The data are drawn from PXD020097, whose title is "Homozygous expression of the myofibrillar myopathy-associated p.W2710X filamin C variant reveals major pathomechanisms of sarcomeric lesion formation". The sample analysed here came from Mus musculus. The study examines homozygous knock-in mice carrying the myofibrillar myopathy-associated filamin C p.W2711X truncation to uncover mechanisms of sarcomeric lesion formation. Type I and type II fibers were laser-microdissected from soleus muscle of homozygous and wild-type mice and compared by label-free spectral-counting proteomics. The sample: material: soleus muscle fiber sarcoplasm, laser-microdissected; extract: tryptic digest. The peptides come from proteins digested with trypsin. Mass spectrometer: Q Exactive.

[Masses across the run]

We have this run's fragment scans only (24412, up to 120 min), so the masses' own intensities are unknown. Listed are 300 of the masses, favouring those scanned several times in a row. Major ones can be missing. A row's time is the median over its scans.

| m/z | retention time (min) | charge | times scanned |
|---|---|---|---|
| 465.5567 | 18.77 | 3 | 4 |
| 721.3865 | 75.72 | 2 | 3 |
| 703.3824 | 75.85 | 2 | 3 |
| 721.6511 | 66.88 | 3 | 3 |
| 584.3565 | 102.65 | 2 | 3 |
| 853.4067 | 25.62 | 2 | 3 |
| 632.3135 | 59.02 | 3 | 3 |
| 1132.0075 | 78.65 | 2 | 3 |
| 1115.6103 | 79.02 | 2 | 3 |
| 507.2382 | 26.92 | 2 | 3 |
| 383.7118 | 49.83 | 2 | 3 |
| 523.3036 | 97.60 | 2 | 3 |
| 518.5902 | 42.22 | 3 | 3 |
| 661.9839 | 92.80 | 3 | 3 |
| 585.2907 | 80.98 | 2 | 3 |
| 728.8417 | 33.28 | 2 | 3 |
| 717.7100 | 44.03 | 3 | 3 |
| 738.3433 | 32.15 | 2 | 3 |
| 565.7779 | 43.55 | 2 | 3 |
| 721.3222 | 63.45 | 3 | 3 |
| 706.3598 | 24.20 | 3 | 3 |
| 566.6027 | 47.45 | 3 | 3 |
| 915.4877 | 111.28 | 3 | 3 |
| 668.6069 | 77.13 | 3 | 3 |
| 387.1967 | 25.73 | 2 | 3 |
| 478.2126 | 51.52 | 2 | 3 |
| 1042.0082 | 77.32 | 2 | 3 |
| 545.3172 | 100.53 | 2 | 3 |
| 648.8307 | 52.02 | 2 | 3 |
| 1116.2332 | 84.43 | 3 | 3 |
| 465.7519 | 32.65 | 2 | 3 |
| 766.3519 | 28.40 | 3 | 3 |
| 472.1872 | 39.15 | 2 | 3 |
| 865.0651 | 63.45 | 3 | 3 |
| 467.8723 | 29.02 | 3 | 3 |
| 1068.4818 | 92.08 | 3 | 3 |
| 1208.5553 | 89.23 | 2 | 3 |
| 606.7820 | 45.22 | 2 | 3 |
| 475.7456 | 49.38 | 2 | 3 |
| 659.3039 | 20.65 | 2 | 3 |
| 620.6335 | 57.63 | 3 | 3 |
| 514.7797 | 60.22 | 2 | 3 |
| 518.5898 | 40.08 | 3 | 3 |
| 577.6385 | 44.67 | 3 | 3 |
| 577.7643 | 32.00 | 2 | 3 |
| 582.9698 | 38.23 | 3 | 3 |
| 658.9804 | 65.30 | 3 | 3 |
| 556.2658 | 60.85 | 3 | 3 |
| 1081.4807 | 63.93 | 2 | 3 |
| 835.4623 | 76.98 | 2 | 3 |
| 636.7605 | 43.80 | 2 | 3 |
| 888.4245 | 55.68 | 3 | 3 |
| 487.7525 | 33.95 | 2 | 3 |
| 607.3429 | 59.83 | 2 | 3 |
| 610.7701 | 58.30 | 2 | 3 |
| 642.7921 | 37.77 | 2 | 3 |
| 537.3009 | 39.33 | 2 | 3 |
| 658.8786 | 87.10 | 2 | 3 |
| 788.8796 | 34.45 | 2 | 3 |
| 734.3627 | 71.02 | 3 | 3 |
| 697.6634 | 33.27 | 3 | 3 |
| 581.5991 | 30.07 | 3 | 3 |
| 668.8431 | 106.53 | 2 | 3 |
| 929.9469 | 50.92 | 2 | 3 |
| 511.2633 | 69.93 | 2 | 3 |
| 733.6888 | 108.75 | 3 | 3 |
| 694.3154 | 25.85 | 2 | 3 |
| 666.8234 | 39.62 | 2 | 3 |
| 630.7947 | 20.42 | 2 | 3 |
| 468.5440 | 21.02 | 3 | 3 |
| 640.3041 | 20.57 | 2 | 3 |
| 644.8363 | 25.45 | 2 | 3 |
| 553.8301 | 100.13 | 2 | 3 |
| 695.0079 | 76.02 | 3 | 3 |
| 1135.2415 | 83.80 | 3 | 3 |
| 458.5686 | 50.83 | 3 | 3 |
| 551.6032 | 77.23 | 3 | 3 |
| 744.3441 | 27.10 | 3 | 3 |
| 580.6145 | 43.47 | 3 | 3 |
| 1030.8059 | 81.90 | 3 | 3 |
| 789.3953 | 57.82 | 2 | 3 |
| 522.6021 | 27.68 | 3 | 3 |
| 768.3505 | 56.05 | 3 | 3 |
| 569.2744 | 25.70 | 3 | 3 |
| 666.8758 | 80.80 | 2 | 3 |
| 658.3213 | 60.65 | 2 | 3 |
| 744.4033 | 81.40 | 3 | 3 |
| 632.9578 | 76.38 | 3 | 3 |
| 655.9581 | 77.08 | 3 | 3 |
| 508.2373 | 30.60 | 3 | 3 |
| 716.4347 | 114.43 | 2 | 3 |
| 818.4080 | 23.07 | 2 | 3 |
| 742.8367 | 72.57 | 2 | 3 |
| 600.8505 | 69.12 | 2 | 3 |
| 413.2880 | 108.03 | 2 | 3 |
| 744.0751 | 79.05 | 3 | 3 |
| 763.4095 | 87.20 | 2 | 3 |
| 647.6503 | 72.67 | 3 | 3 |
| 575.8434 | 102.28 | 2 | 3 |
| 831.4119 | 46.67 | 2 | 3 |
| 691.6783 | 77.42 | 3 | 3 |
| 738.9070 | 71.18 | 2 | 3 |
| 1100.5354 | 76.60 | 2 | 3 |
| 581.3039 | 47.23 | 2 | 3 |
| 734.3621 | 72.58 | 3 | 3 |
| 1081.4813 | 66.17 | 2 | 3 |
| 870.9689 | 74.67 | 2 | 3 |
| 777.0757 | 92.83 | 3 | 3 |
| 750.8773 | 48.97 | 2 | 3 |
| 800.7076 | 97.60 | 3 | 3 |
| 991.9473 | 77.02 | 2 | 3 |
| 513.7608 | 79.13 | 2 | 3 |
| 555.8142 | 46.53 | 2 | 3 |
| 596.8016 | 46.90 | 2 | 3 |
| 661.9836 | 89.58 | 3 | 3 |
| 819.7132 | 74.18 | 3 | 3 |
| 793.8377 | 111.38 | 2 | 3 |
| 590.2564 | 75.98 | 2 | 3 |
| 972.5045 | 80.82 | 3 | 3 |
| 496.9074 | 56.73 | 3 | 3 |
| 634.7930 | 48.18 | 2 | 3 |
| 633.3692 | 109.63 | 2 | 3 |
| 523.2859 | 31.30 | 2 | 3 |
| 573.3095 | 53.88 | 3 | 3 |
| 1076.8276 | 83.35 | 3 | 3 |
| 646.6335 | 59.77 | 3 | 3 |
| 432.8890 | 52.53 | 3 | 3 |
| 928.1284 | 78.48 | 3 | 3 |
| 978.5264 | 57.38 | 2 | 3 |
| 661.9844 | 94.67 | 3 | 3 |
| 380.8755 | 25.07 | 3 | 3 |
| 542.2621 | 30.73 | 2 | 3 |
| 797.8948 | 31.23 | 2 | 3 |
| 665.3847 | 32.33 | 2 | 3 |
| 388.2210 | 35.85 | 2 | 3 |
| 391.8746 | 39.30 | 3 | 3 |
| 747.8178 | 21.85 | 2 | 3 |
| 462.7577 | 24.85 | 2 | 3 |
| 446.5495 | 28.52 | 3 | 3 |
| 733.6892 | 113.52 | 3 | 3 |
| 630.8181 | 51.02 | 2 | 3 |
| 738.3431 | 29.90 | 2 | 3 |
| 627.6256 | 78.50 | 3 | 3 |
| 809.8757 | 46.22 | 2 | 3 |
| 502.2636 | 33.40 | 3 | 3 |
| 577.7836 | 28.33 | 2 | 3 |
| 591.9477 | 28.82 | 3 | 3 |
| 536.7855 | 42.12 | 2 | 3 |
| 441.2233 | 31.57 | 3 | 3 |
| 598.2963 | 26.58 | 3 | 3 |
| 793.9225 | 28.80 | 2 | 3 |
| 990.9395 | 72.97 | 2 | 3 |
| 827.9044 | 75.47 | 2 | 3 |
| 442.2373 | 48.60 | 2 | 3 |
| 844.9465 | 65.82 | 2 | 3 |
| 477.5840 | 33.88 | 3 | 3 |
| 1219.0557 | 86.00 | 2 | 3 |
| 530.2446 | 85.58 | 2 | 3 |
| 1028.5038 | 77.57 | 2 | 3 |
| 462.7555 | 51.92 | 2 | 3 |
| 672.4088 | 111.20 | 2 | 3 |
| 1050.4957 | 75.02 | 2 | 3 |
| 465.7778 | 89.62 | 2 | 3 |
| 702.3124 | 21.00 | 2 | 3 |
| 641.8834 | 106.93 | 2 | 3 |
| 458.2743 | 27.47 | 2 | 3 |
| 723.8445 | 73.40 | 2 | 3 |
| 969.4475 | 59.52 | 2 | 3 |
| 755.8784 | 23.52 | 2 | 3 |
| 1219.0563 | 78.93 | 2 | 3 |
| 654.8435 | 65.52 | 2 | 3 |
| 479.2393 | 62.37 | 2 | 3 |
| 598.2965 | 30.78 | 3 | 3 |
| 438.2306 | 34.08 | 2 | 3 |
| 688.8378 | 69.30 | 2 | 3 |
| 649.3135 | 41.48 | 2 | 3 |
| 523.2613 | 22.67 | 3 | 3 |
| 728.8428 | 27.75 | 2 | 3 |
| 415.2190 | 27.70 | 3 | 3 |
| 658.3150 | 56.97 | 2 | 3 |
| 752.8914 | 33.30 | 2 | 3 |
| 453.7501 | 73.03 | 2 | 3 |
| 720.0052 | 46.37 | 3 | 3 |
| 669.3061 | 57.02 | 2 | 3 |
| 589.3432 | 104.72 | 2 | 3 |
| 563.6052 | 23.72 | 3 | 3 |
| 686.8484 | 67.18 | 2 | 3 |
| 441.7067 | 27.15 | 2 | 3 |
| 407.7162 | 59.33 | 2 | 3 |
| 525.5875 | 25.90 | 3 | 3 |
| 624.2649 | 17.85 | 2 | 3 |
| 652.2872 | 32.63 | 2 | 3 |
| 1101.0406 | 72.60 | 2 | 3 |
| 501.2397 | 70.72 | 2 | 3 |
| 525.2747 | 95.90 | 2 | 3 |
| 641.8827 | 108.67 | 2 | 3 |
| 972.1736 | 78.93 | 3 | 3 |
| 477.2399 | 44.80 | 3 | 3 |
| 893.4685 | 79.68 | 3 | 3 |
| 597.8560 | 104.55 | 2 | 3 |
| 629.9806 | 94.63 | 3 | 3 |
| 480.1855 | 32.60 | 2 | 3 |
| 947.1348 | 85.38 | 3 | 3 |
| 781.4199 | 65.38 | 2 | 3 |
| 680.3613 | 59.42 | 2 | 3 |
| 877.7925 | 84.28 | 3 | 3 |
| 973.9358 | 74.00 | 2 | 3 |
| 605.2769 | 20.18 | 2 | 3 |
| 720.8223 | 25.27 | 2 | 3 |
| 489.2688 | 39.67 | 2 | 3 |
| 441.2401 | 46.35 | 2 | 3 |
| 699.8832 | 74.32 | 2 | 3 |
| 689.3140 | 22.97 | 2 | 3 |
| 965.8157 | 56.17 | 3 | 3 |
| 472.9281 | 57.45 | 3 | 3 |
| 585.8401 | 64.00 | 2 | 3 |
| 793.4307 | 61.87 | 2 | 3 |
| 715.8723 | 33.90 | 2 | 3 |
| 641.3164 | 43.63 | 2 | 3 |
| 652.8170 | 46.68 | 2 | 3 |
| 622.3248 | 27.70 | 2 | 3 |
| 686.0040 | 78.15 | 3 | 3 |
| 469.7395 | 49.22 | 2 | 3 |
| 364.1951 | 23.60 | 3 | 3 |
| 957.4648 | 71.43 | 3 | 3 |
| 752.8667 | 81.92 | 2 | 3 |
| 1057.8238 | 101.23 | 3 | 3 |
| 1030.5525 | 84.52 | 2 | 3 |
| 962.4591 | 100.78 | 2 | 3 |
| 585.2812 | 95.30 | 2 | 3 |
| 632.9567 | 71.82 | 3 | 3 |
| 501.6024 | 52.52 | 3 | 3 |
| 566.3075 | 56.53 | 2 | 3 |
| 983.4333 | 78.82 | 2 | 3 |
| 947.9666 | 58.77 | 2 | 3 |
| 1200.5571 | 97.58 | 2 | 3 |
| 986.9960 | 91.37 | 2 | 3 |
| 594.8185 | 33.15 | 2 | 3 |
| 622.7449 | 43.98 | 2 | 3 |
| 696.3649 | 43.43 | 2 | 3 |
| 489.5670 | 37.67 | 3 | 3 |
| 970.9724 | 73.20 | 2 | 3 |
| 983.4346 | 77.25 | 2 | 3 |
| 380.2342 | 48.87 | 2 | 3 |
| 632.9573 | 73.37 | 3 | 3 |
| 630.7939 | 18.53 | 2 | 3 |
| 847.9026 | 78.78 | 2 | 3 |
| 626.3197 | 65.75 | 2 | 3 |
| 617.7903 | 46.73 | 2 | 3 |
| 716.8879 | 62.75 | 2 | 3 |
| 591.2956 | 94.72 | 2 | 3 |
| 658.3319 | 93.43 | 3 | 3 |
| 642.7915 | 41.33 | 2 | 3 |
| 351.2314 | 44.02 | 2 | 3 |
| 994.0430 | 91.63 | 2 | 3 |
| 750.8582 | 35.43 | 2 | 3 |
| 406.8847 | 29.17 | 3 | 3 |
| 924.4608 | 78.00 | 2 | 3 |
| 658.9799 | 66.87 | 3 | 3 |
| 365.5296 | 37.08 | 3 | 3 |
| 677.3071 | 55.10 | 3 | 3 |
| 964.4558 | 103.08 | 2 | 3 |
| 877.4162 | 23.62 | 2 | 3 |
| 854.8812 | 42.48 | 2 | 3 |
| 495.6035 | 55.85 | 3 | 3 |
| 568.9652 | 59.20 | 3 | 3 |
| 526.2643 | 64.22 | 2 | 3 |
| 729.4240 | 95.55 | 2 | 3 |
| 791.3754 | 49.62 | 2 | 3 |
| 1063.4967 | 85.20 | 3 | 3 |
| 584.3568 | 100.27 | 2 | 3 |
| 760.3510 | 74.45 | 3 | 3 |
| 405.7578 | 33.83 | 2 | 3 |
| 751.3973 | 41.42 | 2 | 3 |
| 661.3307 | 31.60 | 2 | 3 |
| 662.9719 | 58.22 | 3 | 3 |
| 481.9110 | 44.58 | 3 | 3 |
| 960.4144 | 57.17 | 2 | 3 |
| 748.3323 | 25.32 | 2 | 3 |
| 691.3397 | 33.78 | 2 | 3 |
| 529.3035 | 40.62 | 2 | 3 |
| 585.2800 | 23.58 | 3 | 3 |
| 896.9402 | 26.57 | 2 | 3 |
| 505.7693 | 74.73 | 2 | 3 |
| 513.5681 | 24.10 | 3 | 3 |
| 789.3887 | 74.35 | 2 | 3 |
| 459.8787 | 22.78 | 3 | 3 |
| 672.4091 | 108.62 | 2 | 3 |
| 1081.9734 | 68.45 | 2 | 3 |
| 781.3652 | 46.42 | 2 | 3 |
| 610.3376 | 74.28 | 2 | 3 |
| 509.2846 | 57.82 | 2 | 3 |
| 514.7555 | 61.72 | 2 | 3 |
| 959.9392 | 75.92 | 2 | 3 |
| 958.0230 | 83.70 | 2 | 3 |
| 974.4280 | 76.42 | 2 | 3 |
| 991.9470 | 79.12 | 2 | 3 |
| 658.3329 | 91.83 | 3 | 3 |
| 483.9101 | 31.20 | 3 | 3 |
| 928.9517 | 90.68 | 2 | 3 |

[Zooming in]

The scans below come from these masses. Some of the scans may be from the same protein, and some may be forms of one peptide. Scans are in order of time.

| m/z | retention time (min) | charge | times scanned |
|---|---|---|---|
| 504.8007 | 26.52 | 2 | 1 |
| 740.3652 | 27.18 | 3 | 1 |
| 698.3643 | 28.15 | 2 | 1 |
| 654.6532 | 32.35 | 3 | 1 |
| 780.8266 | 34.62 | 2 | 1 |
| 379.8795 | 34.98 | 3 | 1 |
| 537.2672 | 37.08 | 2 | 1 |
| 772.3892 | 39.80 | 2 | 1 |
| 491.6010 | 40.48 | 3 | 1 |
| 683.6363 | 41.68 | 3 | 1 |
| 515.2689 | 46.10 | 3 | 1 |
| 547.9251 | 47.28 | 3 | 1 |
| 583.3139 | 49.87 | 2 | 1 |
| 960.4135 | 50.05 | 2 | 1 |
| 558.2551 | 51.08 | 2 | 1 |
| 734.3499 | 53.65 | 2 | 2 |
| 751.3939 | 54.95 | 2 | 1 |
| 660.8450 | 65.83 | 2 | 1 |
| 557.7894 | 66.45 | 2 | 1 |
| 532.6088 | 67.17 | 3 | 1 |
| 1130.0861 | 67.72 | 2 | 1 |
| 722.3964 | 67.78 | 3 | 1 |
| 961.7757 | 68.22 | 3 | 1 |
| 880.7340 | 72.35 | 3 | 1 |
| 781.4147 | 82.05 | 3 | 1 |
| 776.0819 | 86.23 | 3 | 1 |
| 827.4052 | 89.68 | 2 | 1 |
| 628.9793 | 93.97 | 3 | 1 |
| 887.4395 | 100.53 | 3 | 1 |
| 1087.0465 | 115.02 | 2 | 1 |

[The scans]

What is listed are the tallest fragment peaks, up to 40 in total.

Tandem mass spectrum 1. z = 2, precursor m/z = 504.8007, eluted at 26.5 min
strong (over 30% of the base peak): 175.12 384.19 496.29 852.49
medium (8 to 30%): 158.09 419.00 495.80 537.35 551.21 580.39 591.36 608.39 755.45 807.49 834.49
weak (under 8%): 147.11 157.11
Proposed sequence: RPGLLAPER
Assignment confidence: 99%
Runners-up: none
From: non-specific serine/threonine protein kinase (Obscn, E9QQ96)
Fragment ions: 157.11 = y1-H2O+, 158.09 = y1-NH3+, 175.12 = y1+, 384.19 = y3-NH3+, 495.80 = precursor-H2O++, 496.29 = precursor-NH3++, 537.35 = b5+, 580.39 = a6+, 591.36 = b6-NH3+, 608.39 = b6+, 755.45 = y7+, 834.49 = b8+, 852.49 = y8+

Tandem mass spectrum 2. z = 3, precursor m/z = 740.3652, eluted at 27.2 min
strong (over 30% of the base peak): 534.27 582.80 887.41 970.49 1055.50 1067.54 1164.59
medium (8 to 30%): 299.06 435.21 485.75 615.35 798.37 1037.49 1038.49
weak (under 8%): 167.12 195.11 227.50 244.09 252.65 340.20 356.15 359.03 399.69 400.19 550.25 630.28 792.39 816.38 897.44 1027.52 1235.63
Proposed sequence: KEENEVSAPAPPPEEPNKEK
Assignment confidence: 90%
Runners-up: none
From: Myosin-binding protein C, slow-type (Mybpc1, Q6P6L5)
Fragment ions: 167.12 = internal-PP-CO, 195.11 = internal-PP, 244.09 = internal-EN, 340.20 = internal-PNK, 356.15 = internal-PEE, 399.69 = b7-H2O++, 435.21 = b8-H2O++, 485.75 = y8++, 534.27 = y9++, 550.25 = internal-PPPEE, 582.80 = y10++, 615.35 = y5+, 630.28 = b5+, 798.37 = b7-H2O+, 816.38 = b7+, 887.41 = b8+, 970.49 = y8+, 1037.49 = b10-H2O+, 1038.49 = b10-H2O+ M+1, 1055.50 = b10+, 1067.54 = y9+, 1164.59 = y10+, 1235.63 = y11+

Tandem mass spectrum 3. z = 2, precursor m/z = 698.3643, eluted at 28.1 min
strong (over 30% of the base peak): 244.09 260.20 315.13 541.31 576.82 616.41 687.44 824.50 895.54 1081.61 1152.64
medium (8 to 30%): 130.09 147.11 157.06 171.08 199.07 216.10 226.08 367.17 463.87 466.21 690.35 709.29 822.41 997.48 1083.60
Proposed sequence: NEAGEAHASIK[Formyl]IK
Assignment confidence: 85%
Runners-up: other 15%
From: Myosin-binding protein C, slow-type (Mybpc1, Q6P6L5)
Fragment ions: 130.09 = y1-NH3+, 147.11 = y1+, 216.10 = a2+, 226.08 = b2-H2O+, 244.09 = b2+, 260.20 = y2+, 315.13 = b3+, 367.17 = internal-AHAS, 541.31 = y10++, 576.82 = y11++, 616.41 = y5+, 687.44 = y6+, 709.29 = b7+, 824.50 = y7+, 895.54 = y8+, 1081.61 = y10+, 1152.64 = y11+

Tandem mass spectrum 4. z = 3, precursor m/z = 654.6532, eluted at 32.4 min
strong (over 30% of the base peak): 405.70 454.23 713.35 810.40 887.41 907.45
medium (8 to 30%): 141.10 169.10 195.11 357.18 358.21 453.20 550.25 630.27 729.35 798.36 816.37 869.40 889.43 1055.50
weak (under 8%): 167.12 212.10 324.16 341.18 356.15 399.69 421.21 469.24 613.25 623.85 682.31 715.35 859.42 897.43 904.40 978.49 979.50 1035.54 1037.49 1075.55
Compared with scan 2, the neutral mass is about 257.14 Da lighter. The peaks in common include that scan's b5+, b7+, b8+ and b10+. Shifted by that mass, divided by the ion's charge: that scan's y5+ to 358.21 (y3+ here), y8+ to 713.35 (y6+ here), y8++ to 357.18 (y6++ here), y9+ to 810.40 (y7+ here), y9++ to 405.70 (y7++ here).
Proposed sequence: KEENEVSAPAPPPEEPNK
Assignment confidence: 99%
Runners-up: none
From: Myosin-binding protein C, slow-type (Mybpc1, Q6P6L5)
Fragment ions: 141.10 = internal-AP-CO, 167.12 = internal-PP-CO, 169.10 = internal-AP, 195.11 = internal-PP, 212.10 = internal-PN, 324.16 = internal-PPE, 341.18 = y3-NH3+, 356.15 = internal-PEE, 357.18 = y6++, 358.21 = y3+, 399.69 = b7-H2O++, 405.70 = y7++, 421.21 = internal-PPPE, 453.20 = internal-PPEE, 454.23 = y8++, 469.24 = y4-H2O+, 550.25 = internal-PPPEE, 613.25 = b5-NH3+, 630.27 = b5+, 713.35 = y6+, 729.35 = b6+, 798.36 = b7-H2O+, 810.40 = y7+, 816.37 = b7+, 859.42 = a8+, 869.40 = b8-H2O+, 887.41 = b8+, 907.45 = y8+, 978.49 = y9+, 979.50 = y9+ M+1, 1037.49 = b10-H2O+, 1055.50 = b10+, 1075.55 = y10+

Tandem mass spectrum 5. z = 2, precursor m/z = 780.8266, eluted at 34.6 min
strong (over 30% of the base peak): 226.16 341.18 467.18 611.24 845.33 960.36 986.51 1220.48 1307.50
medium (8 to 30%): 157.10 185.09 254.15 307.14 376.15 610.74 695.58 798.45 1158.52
Proposed sequence: K[Formyl]PSPYDGGTYC[Carbamidomethyl]C[Carbamidomethyl]K
Assignment confidence: 80%
Runners-up: [Formyl]-KPSPYDGGTYC[Carbamidomethyl]C[Carbamidomethyl]K 10%
From: Myosin-binding protein C, slow-type (Mybpc1, Q6P6L5)
Fragment ions, assuming the first: 157.10 = internal-PS-CO, 185.09 = internal-PS, 226.16 = a2+, 254.15 = b2+, 307.14 = y2+, 341.18 = b3+, 376.15 = internal-PYD, 467.18 = y3+, 610.74 = y10++, 611.24 = y10++ M+1, 845.33 = y7+, 960.36 = y8+, 1220.48 = y10+, 1307.50 = y11+

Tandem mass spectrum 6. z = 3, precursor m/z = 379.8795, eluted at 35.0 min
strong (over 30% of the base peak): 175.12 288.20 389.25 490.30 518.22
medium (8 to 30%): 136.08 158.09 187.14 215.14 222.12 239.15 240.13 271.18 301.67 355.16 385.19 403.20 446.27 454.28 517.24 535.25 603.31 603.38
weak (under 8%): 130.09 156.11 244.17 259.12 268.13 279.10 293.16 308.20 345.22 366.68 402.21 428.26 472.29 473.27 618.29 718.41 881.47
Proposed sequence: QKYDITTLR
Assignment confidence: 99%
Runners-up: none
From: Troponin T, fast skeletal muscle (Tnnt3, Q9QZ47)
Fragment ions: 136.08 = Y immonium, 158.09 = y1-NH3+, 175.12 = y1+, 187.14 = internal-IT-CO, 215.14 = internal-IT, 239.15 = b2-H2O+, 240.13 = b2-NH3+, 259.12 = b4-H2O++, 268.13 = b4++, 271.18 = y2-NH3+, 279.10 = internal-YD, 288.20 = y2+, 366.68 = b6-NH3++, 389.25 = y3+, 402.21 = b3-H2O+, 403.20 = b3-NH3+, 472.29 = y4-H2O+, 473.27 = y4-NH3+, 490.30 = y4+, 517.24 = b4-H2O+, 518.22 = b4-NH3+, 535.25 = b4+, 603.38 = y5+, 718.41 = y6+, 881.47 = y7+

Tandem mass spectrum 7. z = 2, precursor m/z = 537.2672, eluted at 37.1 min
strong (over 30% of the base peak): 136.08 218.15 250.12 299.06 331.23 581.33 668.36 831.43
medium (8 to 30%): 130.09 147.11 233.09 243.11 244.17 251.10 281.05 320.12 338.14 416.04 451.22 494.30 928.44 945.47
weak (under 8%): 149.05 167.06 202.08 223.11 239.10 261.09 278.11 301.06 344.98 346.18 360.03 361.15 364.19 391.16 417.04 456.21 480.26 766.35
Proposed sequence: GANYSSYLAK
Assignment confidence: 99%
Runners-up: none
From: Troponin T, fast skeletal muscle (Tnnt3, Q9QZ47)
Fragment ions: 130.09 = y1-NH3+, 136.08 = Y immonium, 147.11 = y1+, 218.15 = y2+, 223.11 = internal-YS-CO, 233.09 = internal-YS-H2O, 243.11 = b3+, 250.12 = internal-NY-CO, 251.10 = internal-YS, 278.11 = internal-NY, 320.12 = internal-YSS-H2O, 331.23 = y3+, 338.14 = internal-YSS, 346.18 = internal-SYL-H2O, 364.19 = internal-SYL, 451.22 = internal-SSYL, 494.30 = y4+, 581.33 = y5+, 668.36 = y6+, 831.43 = y7+, 928.44 = y8-NH3+, 945.47 = y8+

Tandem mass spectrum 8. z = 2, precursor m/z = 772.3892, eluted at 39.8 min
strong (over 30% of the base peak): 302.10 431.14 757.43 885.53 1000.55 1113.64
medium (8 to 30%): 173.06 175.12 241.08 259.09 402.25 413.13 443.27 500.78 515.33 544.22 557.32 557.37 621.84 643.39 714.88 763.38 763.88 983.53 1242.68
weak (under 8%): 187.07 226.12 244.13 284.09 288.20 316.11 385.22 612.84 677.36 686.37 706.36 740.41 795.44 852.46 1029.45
Proposed sequence: DGEEIDKNQINIR
Assignment confidence: 99%
Runners-up: none
From: Myosin-binding protein C, slow-type (Mybpc1, Q6P6L5)
Fragment ions: 173.06 = b2+, 175.12 = y1+, 187.07 = internal-GE, 241.08 = internal-EE-H2O, 244.13 = internal-DK, 259.09 = internal-EE, 284.09 = b3-H2O+, 288.20 = y2+, 302.10 = b3+, 316.11 = internal-GEE, 385.22 = y3-NH3+, 402.25 = y3+, 413.13 = b4-H2O+, 431.14 = b4+, 443.27 = y7++, 500.78 = y8++, 515.33 = y4+, 544.22 = b5+, 557.32 = y9++, 612.84 = y10-H2O++, 621.84 = y10++, 643.39 = y5+, 677.36 = y11-H2O++, 686.37 = y11++, 706.36 = y12-NH3++, 714.88 = y12++, 740.41 = y6-NH3+, 757.43 = y6+, 763.38 = precursor-H2O++, 763.88 = precursor-NH3++, 885.53 = y7+, 983.53 = y8-NH3+, 1000.55 = y8+, 1029.45 = b9+, 1113.64 = y9+, 1242.68 = y10+

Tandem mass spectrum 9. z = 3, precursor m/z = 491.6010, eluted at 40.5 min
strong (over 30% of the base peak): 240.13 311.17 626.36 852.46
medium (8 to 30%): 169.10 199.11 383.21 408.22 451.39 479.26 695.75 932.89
Proposed sequence: PAAAPAAAPEPERPK
Assignment confidence: 99%
Runners-up: none
From: Myosin light chain 3 (Myl3, P09542)
Fragment ions: 169.10 = b2+, 240.13 = b3+, 311.17 = b4+, 408.22 = b5+, 479.26 = b6+, 626.36 = y5+, 852.46 = y7+

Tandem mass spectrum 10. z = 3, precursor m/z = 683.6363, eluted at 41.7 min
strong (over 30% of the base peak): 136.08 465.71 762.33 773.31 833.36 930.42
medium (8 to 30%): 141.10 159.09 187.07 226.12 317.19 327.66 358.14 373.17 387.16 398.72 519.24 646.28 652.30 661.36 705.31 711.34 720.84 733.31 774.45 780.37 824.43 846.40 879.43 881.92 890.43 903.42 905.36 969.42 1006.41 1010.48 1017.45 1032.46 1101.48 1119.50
Proposed sequence: KDSEWSLGESPAGGEEQDK
Assignment confidence: 99%
Runners-up: none
From: a variant or close relative of Myosin-binding protein C, slow-type (Mybpc1, Q6P6L5)
Fragment ions: 159.09 = W immonium, 187.07 = internal-GE, 226.12 = b2-H2O+, 373.17 = y3-NH3+, 465.71 = y9++, 519.24 = y4+, 646.28 = b5+, 705.31 = y6+, 733.31 = b6+, 762.33 = y7+, 833.36 = y8+, 846.40 = b7+, 903.42 = b8+, 930.42 = y9+, 1017.45 = y10+, 1032.46 = b9+, 1101.48 = b10-H2O+, 1119.50 = b10+
Probable second peptide in the scan: NNEMVQFNTDR, 2+, precursor 684.30. Ions: 358.14 = b3+, 652.30 = y5+, 780.37 = y6+, 879.43 = y7+, 1010.48 = y8+

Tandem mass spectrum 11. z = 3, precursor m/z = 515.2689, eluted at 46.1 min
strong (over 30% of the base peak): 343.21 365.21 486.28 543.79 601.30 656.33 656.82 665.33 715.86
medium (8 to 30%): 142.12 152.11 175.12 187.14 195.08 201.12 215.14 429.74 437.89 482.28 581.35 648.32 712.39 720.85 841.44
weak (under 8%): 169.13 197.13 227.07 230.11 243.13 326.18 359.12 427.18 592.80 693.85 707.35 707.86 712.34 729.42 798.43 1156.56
Proposed sequence: LTQDDLEMVRPAR
Assignment confidence: 99%
Runners-up: none
From: Titin (Ttn, A2ASS6)
Fragment ions: 175.12 = y1+, 187.14 = a2+, 197.13 = b2-H2O+, 215.14 = b2+, 230.11 = internal-TQ, 243.13 = internal-LE, 326.18 = y3-NH3+, 343.21 = y3+, 359.12 = internal-QDD, 365.21 = y6++, 429.74 = y7++, 482.28 = y4-NH3+, 486.28 = y8++, 543.79 = y9++, 581.35 = y5-NH3+, 601.30 = b10++, 656.33 = y11-H2O++, 656.82 = y11-NH3++, 665.33 = y11++, 712.39 = y6-NH3+, 715.86 = y12++, 729.42 = y6+, 841.44 = y7-NH3+

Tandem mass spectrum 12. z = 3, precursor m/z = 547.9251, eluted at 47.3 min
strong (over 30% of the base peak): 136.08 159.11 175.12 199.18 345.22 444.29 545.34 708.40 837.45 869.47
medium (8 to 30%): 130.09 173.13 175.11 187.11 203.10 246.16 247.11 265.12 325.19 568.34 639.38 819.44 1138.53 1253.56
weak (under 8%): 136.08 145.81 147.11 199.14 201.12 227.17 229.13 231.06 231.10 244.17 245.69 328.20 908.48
Proposed sequence: SVTTDDDAEYTVVAR
Assignment confidence: 99%
Runners-up: none
From: Titin (Ttn, A2ASS6)
Fragment ions: 136.08 = Y immonium, 159.11 = a2+, 173.13 = internal-VT-CO, 175.11 = internal-TT-CO, 175.12 = y1+, 187.11 = b2+, 199.14 = internal-VV, 201.12 = internal-VT, 203.10 = internal-TT, 229.13 = y2-NH3+, 231.06 = internal-DD, 246.16 = y2+, 247.11 = internal-YT-H2O, 265.12 = internal-YT, 328.20 = y3-NH3+, 345.22 = y3+, 444.29 = y4+, 545.34 = y5+, 708.40 = y6+, 819.44 = y7-H2O+, 837.45 = y7+, 908.48 = y8+, 1138.53 = y10+, 1253.56 = y11+

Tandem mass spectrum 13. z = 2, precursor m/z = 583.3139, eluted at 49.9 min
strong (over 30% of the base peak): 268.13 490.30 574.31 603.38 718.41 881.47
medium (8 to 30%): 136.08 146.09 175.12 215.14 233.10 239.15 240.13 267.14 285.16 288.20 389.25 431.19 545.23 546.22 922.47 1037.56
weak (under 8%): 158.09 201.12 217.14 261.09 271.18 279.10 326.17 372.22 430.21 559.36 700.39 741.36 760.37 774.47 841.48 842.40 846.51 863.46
Relative to scan 6, the neutral mass is about 28.00 Da heavier. Recurring here: that scan's y1+, y2+, y3+, y4+, y5+, y6+ and y7+.
Proposed sequence: QK[Formyl]YDITTLR
Assignment confidence: 90%
Runners-up: none
From: Troponin T, fast skeletal muscle (Tnnt3, Q9QZ47)
Fragment ions: 136.08 = Y immonium, 158.09 = y1-NH3+, 175.12 = y1+, 215.14 = internal-IT, 267.14 = b2-H2O+, 268.13 = b2-NH3+, 271.18 = y2-NH3+, 279.10 = internal-YD, 285.16 = b2+, 288.20 = y2+, 372.22 = y3-NH3+, 389.25 = y3+, 430.21 = b3-H2O+, 431.19 = b3-NH3+, 490.30 = y4+, 545.23 = b4-H2O+, 546.22 = b4-NH3+, 574.31 = precursor-H2O++, 603.38 = y5+, 700.39 = y6-H2O+, 718.41 = y6+, 863.46 = y7-H2O+, 881.47 = y7+, 1037.56 = y8+

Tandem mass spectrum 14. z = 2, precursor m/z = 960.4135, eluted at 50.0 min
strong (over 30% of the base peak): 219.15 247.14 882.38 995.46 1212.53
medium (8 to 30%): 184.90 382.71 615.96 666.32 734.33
Proposed sequence: VFAENM[Oxidation]C[Carbamidomethyl]GLSEDATMTK
Assignment confidence: 90%
Runners-up: none
From: Myosin-binding protein C, slow-type (Mybpc1, Q6P6L5)
Fragment ions: 219.15 = a2+, 247.14 = b2+, 666.32 = y6+, 882.38 = y8+, 995.46 = y9+, 1212.53 = y11+

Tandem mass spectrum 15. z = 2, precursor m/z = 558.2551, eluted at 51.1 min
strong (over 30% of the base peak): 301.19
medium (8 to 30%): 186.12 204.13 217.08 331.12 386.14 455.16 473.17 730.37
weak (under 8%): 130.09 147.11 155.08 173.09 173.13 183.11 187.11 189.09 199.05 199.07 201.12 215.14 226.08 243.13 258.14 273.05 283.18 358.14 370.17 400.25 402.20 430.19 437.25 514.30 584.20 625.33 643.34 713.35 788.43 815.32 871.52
Proposed sequence: C[Pyro-carbamidomethyl]EISENVPGK
Assignment confidence: 75%
Runners-up: other 25%
From: Myosin-binding protein C, slow-type (Mybpc1, Q6P6L5), if the peptide is right
Fragment ions: 130.09 = y1-NH3+, 147.11 = y1+, 155.08 = internal-PG, 173.13 = internal-IS-CO, 183.11 = internal-IS-H2O, 186.12 = y2-H2O+, 187.11 = y2-NH3+, 189.09 = internal-SE-CO, 199.07 = internal-SE-H2O, 201.12 = internal-IS, 204.13 = y2+, 215.14 = internal-EI-CO, 217.08 = internal-SE, 243.13 = internal-EI, 273.05 = b2+, 283.18 = y3-H2O+, 301.19 = y3+, 331.12 = internal-SEN, 358.14 = a3+, 386.14 = b3+, 400.25 = y4+, 430.19 = internal-SENV, 455.16 = b4-H2O+, 473.17 = b4+, 514.30 = y5+, 584.20 = b5-H2O+, 625.33 = y6-H2O+, 643.34 = y6+, 713.35 = y7-NH3+, 730.37 = y7+, 815.32 = b7+

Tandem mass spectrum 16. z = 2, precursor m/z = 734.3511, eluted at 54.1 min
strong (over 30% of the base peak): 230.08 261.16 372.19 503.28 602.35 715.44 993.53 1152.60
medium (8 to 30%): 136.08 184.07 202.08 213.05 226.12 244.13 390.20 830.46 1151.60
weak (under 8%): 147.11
Proposed sequence: NDSGTYDLVLENK
Assignment confidence: 99%
Runners-up: none
From: Titin (Ttn, A2ASS6)
Fragment ions: 136.08 = Y immonium, 147.11 = y1+, 202.08 = a2+, 213.05 = b2-NH3+, 230.08 = b2+, 244.13 = y2-NH3+, 261.16 = y2+, 372.19 = y3-H2O+, 390.20 = y3+, 503.28 = y4+, 602.35 = y5+, 715.44 = y6+, 830.46 = y7+, 993.53 = y8+, 1151.60 = y10+

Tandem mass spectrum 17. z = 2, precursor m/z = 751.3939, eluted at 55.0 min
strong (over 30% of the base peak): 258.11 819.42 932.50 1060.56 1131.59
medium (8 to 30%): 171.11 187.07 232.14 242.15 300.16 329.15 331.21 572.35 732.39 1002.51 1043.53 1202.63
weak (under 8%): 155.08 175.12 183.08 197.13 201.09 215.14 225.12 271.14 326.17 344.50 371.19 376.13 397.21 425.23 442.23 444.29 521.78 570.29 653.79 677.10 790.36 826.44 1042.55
Proposed sequence: LGEAAQLSC[Carbamidomethyl]QIVGR
Assignment confidence: 99%
Runners-up: none
From: Titin (Ttn, A2ASS6)
Fragment ions: 171.11 = b2+, 175.12 = y1+, 183.08 = internal-EA-H2O, 187.07 = internal-GE, 201.09 = internal-EA, 232.14 = y2+, 242.15 = internal-QL, 258.11 = internal-GEA, 271.14 = internal-AAQ, 300.16 = b3+, 329.15 = internal-GEAA, 331.21 = y3+, 371.19 = b4+, 376.13 = internal-SC[Carbamidomethyl]Q, 442.23 = b5+, 444.29 = y4+, 521.78 = y9-H2O++, 570.29 = b6+, 572.35 = y5+, 732.39 = y6+, 819.42 = y7+, 932.50 = y8+, 1042.55 = y9-H2O+, 1043.53 = y9-NH3+, 1060.56 = y9+, 1131.59 = y10+, 1202.63 = y11+

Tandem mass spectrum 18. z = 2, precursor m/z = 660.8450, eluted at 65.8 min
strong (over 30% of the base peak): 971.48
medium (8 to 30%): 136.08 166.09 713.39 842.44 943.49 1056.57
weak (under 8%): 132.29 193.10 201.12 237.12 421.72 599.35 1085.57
Proposed sequence: RIESLNEEIAF
Assignment confidence: 99%
Runners-up: none
From: Desmin (Des, P31001)
Fragment ions: 166.09 = y1+, 201.12 = internal-SL, 237.12 = y2+, 421.72 = b7++, 599.35 = b5+, 713.39 = b6+, 842.44 = b7+, 943.49 = a8+, 971.48 = b8+

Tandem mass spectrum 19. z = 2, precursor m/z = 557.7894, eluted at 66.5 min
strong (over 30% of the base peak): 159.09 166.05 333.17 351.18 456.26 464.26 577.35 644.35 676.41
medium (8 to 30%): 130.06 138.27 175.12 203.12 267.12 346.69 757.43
Proposed sequence: NVHIIVSWM[Oxidation]
Assignment confidence: 95%
Runners-up: none
From: ADP/ATP translocase 1 (Slc25a4, P48962)
Fragment ions: 159.09 = W immonium, 166.05 = y1+, 333.17 = b3-H2O+, 351.18 = b3+, 464.26 = b4+, 577.35 = b5+, 676.41 = b6+

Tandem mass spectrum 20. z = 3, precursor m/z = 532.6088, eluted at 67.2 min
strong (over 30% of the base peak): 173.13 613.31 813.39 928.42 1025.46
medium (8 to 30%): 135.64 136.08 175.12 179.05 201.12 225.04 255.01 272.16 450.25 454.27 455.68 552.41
Proposed sequence: TVTGLVPDAEYQFR
Assignment confidence: 99%
Runners-up: none
From: Titin (Ttn, A2ASS6)
Fragment ions: 136.08 = Y immonium, 173.13 = a2+, 175.12 = y1+, 201.12 = b2+, 272.16 = internal-TGL, 450.25 = y3+, 454.27 = b5-H2O+, 613.31 = y4+, 813.39 = y6+, 928.42 = y7+, 1025.46 = y8+

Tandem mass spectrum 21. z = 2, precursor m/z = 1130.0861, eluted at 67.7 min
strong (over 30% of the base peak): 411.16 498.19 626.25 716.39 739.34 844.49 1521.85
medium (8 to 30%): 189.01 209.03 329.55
Proposed sequence: [Gln->pyro-Glu]-QNANSQLSTLFVEKPQTGSVK
Assignment confidence: 90%
Runners-up: none
From: Myosin-binding protein C, slow-type (Mybpc1, Q6P6L5)
Fragment ions: 411.16 = b4+, 498.19 = b5+, 626.25 = b6+, 716.39 = y7+, 739.34 = b7+, 844.49 = y8+

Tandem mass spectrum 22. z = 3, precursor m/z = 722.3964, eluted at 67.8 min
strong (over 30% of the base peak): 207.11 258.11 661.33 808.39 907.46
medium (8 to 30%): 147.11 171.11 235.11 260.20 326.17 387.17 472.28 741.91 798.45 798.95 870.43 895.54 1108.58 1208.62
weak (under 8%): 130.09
Proposed sequence: LGEAAQLSC[Carbamidomethyl]QIVGRPLPDIK
Assignment confidence: 90%
Runners-up: none
From: Titin (Ttn, A2ASS6)
Fragment ions: 130.09 = y1-NH3+, 147.11 = y1+, 171.11 = b2+, 258.11 = internal-GEA, 260.20 = y2+, 326.17 = internal-LPD, 472.28 = y4+, 741.91 = y13++, 798.45 = y14++, 798.95 = y14++ M+1, 895.54 = y8+
Probable second peptide in the scan: SFTSLVFSNGVER, 2+, precursor 721.87. Ions: 235.11 = b2+, 661.33 = y6+, 808.39 = y7+, 907.46 = y8+, 1208.62 = y11+

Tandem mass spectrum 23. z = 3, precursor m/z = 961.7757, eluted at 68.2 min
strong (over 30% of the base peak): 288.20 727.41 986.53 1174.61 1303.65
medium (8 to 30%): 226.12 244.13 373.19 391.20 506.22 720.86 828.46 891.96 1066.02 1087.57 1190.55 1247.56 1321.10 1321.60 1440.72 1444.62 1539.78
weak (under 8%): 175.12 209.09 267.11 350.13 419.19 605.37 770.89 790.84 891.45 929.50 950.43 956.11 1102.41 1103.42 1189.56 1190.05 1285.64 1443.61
Proposed sequence: DKFDSC[Carbamidomethyl]SFDLEVHESTGTTPNIDIR
Assignment confidence: 99%
Runners-up: none
From: Myosin-binding protein C, slow-type (Mybpc1, Q6P6L5)
Fragment ions: 175.12 = y1+, 226.12 = b2-H2O+, 244.13 = b2+, 267.11 = internal-HE, 288.20 = y2+, 350.13 = internal-FDS, 373.19 = b3-H2O+, 391.20 = b3+, 506.22 = b4+, 720.86 = y13++, 727.41 = y6+, 790.84 = b13++, 828.46 = y7+, 891.45 = y16++, 891.96 = y16++ M+1, 929.50 = y8+, 956.11 = precursor-NH3+++, 986.53 = y9+, 1066.02 = y19++, 1087.57 = y10+, 1102.41 = b9+, 1103.42 = b9+ M+1, 1174.61 = y11+, 1189.56 = y21++, 1285.64 = y12-H2O+, 1303.65 = y12+, 1440.72 = y13+, 1443.61 = b12+, 1444.62 = b12+ M+1, 1539.78 = y14+

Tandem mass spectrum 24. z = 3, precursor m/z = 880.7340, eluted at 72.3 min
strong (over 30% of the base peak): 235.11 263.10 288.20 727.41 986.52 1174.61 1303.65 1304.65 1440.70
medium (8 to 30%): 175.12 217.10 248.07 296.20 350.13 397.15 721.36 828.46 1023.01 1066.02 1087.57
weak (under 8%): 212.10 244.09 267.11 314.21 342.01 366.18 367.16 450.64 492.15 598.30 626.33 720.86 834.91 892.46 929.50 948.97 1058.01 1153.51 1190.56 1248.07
Against scan 23, this peptide measures about 243.13 Da lighter. The peaks in common include scan 23's y8+, y9+, y10+, y11+, y12+, y13+, y13++ and y19++. Shifted by that mass: that scan's b4+ to 263.10 (b2+ here).
Proposed sequence: FDSC[Carbamidomethyl]SFDLEVHESTGTTPNIDIR
Assignment confidence: 99%
Runners-up: none
From: Myosin-binding protein C, slow-type (Mybpc1, Q6P6L5)
Fragment ions: 175.12 = y1+, 212.10 = internal-PN, 235.11 = a2+, 248.07 = internal-SC[Carbamidomethyl], 263.10 = b2+, 267.11 = internal-HE, 288.20 = y2+, 350.13 = b3+, 366.18 = internal-EVH, 492.15 = b4-H2O+, 720.86 = y13++, 727.41 = y6+, 828.46 = y7+, 834.91 = y15++, 929.50 = y8+, 948.97 = y17++, 986.52 = y9+, 1066.02 = y19++, 1087.57 = y10+, 1174.61 = y11+, 1303.65 = y12+, 1304.65 = y12+ M+1, 1440.70 = y13+

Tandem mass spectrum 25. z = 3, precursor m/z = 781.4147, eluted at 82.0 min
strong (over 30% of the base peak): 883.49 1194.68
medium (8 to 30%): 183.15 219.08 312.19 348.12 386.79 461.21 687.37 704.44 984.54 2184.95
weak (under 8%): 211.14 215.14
Proposed sequence: M[Oxidation]AEILSGTETVPLTPVAQEALR
Assignment confidence: 90%
Runners-up: none
From: Titin (Ttn, A2ASS6)
Fragment ions: 183.15 = internal-PL-CO, 211.14 = internal-PL, 215.14 = internal-LT, 219.08 = b2+, 312.19 = internal-PLT, 348.12 = b3+, 461.21 = b4+, 687.37 = y6+, 883.49 = y8+, 984.54 = y9+, 1194.68 = y11+

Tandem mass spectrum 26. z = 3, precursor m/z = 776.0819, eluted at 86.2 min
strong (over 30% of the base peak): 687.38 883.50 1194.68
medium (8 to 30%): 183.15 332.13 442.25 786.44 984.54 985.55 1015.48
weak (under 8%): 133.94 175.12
Relative to scan 25, this peptide measures about 16.00 Da lighter. The peaks in common include that scan's y6+, y8+, y9+ and y11+. Shifted by that mass: that scan's b3+ to 332.13.
Proposed sequence: MAEILSGTETVPLTPVAQEALR
Assignment confidence: 90%
Runners-up: none
From: Titin (Ttn, A2ASS6)
Fragment ions: 175.12 = y1+, 332.13 = b3+, 442.25 = y8++, 687.38 = y6+, 786.44 = y7+, 883.50 = y8+, 984.54 = y9+, 1015.48 = b10-H2O+, 1194.68 = y11+

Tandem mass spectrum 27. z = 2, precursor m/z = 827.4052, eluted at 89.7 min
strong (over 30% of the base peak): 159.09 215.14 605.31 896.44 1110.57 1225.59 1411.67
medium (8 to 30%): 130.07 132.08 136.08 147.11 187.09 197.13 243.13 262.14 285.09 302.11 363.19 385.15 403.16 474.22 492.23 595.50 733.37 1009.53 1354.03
Proposed sequence: ELWDTLYQLETDK
Assignment confidence: 99%
Runners-up: none
From: Troponin T, fast skeletal muscle (Tnnt3, Q9QZ47)
Fragment ions: 136.08 = Y immonium, 147.11 = y1+, 159.09 = W immonium, 215.14 = a2+, 243.13 = b2+, 262.14 = y2+, 302.11 = internal-WD, 363.19 = y3+, 385.15 = internal-WDT-H2O, 403.16 = internal-WDT, 474.22 = y4-H2O+, 492.23 = y4+, 605.31 = y5+, 733.37 = y6+, 896.44 = y7+, 1110.57 = y9+, 1225.59 = y10+, 1411.67 = y11+

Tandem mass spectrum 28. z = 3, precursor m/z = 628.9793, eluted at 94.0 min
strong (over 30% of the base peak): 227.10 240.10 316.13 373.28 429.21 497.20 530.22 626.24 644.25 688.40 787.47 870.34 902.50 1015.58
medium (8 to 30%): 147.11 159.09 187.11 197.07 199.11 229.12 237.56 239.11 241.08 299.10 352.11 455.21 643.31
Proposed sequence: QQEEEPEIDVWELLK
Assignment confidence: 99%
Runners-up: none
From: Myosin-binding protein C, slow-type (Mybpc1, Q6P6L5)
Fragment ions: 147.11 = y1+, 159.09 = W immonium, 199.11 = internal-EP-CO, 227.10 = internal-EP, 229.12 = internal-ID, 239.11 = b2-H2O+, 240.10 = b2-NH3+, 316.13 = internal-WE, 373.28 = y3+, 429.21 = internal-WEL, 455.21 = internal-PEID, 497.20 = b4-H2O+, 530.22 = internal-DVWE, 626.24 = b5-H2O+, 644.25 = b5+, 688.40 = y5+, 787.47 = y6+, 870.34 = b7+, 902.50 = y7+, 1015.58 = y8+

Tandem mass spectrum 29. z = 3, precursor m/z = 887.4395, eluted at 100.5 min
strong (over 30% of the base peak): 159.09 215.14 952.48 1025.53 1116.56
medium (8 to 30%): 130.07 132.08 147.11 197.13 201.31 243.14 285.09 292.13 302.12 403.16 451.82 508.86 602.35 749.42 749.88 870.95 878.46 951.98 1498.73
Proposed sequence: ELWDTLYQLETDKFEFGEK[Formyl]LK
Assignment confidence: 40%
Runners-up: other 60%
From: Troponin T, fast skeletal muscle (Tnnt3, Q9QZ47), if the peptide is right
Fragment ions: 147.11 = y1+, 159.09 = W immonium, 215.14 = a2+, 243.14 = b2+, 292.13 = internal-YQ, 302.12 = internal-WD, 403.16 = internal-WDT, 602.35 = y5+, 749.42 = y6+, 749.88 = y12++, 878.46 = y7+, 951.98 = y15++, 1025.53 = y8+, 1116.56 = y18++, 1498.73 = y12+

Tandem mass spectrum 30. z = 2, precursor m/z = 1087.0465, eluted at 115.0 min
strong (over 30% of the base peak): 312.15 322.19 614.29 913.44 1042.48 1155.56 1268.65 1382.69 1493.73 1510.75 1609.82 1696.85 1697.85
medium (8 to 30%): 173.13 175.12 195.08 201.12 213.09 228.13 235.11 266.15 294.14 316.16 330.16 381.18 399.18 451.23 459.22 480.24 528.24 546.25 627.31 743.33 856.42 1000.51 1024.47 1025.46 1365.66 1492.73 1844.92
Proposed sequence: ETVFSVQNLIEGLEYEFR
Assignment confidence: 99%
Runners-up: none
From: Titin (Ttn, A2ASS6)
Fragment ions: 173.13 = internal-TV-CO, 175.12 = y1+, 201.12 = internal-TV, 213.09 = b2-H2O+, 228.13 = internal-VQ, 235.11 = internal-FS, 312.15 = b3-H2O+, 322.19 = y2+, 330.16 = b3+, 451.23 = y3+, 459.22 = b4-H2O+, 546.25 = b5-H2O+, 614.29 = y4+, 743.33 = y5+, 856.42 = y6+, 913.44 = y7+, 1000.51 = b9-H2O+, 1024.47 = y8-H2O+, 1025.46 = y8-NH3+, 1042.48 = y8+, 1155.56 = y9+, 1268.65 = y10+, 1365.66 = y11-NH3+, 1382.69 = y11+, 1492.73 = y12-H2O+, 1493.73 = y12-NH3+, 1510.75 = y12+, 1609.82 = y13+, 1696.85 = y14+, 1697.85 = y14+ M+1

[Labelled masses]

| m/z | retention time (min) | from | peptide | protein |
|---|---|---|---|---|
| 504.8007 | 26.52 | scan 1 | RPGLLAPER | Obscn |
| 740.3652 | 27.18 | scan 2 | KEENEVSAPAPPPEEPNKEK | Mybpc1 |
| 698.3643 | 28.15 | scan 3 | NEAGEAHASIK[Formyl]IK | Mybpc1 |
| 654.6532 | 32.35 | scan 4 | KEENEVSAPAPPPEEPNK | Mybpc1 |
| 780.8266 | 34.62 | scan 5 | K[Formyl]PSPYDGGTYC[Carbamidomethyl]C[Carbamidomethyl]K (site uncertain) | Mybpc1 |
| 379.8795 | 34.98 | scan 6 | QKYDITTLR | Tnnt3 |
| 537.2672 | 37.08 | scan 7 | GANYSSYLAK | Tnnt3 |
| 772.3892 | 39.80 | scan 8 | DGEEIDKNQINIR | Mybpc1 |
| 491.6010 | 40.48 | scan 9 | PAAAPAAAPEPERPK | Myl3 |
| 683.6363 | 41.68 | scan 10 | KDSEWSLGESPAGGEEQDK | a variant or close relative of Mybpc1 |
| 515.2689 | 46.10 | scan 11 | LTQDDLEMVRPAR | Ttn |
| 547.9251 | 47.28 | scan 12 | SVTTDDDAEYTVVAR | Ttn |
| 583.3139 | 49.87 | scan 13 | QK[Formyl]YDITTLR | Tnnt3 |
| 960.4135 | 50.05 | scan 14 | VFAENM[Oxidation]C[Carbamidomethyl]GLSEDATMTK | Mybpc1 |
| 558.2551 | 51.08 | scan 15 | C[Pyro-carbamidomethyl]EISENVPGK (uncertain) | Mybpc1, if the peptide is right |
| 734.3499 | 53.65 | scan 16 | NDSGTYDLVLENK | Ttn |
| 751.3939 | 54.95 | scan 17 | LGEAAQLSC[Carbamidomethyl]QIVGR | Ttn |
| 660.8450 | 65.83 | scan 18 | RIESLNEEIAF | Des |
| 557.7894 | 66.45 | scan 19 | NVHIIVSWM[Oxidation] | Slc25a4 |
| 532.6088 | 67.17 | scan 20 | TVTGLVPDAEYQFR | Ttn |
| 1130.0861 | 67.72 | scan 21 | [Gln->pyro-Glu]-QNANSQLSTLFVEKPQTGSVK | Mybpc1 |
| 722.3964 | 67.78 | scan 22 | LGEAAQLSC[Carbamidomethyl]QIVGRPLPDIK | Ttn |
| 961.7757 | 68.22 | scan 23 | DKFDSC[Carbamidomethyl]SFDLEVHESTGTTPNIDIR | Mybpc1 |
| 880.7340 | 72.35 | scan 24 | FDSC[Carbamidomethyl]SFDLEVHESTGTTPNIDIR | Mybpc1 |
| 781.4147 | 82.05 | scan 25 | M[Oxidation]AEILSGTETVPLTPVAQEALR | Ttn |
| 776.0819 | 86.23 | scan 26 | MAEILSGTETVPLTPVAQEALR | Ttn |
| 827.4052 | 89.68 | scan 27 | ELWDTLYQLETDK | Tnnt3 |
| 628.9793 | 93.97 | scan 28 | QQEEEPEIDVWELLK | Mybpc1 |
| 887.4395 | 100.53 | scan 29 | ELWDTLYQLETDKFEFGEK[Formyl]LK (only a guess) | Tnnt3, if the peptide is right |
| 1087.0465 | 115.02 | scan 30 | ETVFSVQNLIEGLEYEFR | Ttn |

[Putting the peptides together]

- Scans 2, 3, 4, 5, 8, 10, 14, 21, 23, 24 and 28: 11 peptides of Myosin-binding protein C, slow-type (Mybpc1, Q6P6L5) or of its close relatives. Scan 15 may belong here too.
- Scans 6, 7, 13 and 27: 3 peptides of Troponin T, fast skeletal muscle (Tnnt3, Q9QZ47). These scans cover residues 165-174, 216-228 and 238-246 of its 272 residues. Scan 29 may belong here too.
- Scans 11, 12, 16, 17, 20, 22, 25, 26 and 30: 8 peptides of Titin (Ttn, A2ASS6). These scans cover residues 31989-32001, 32179-32192, 32335-32354, 32670-32687, 33542-33556, 33703-33724 and 33844-33856 of its 35213 residues.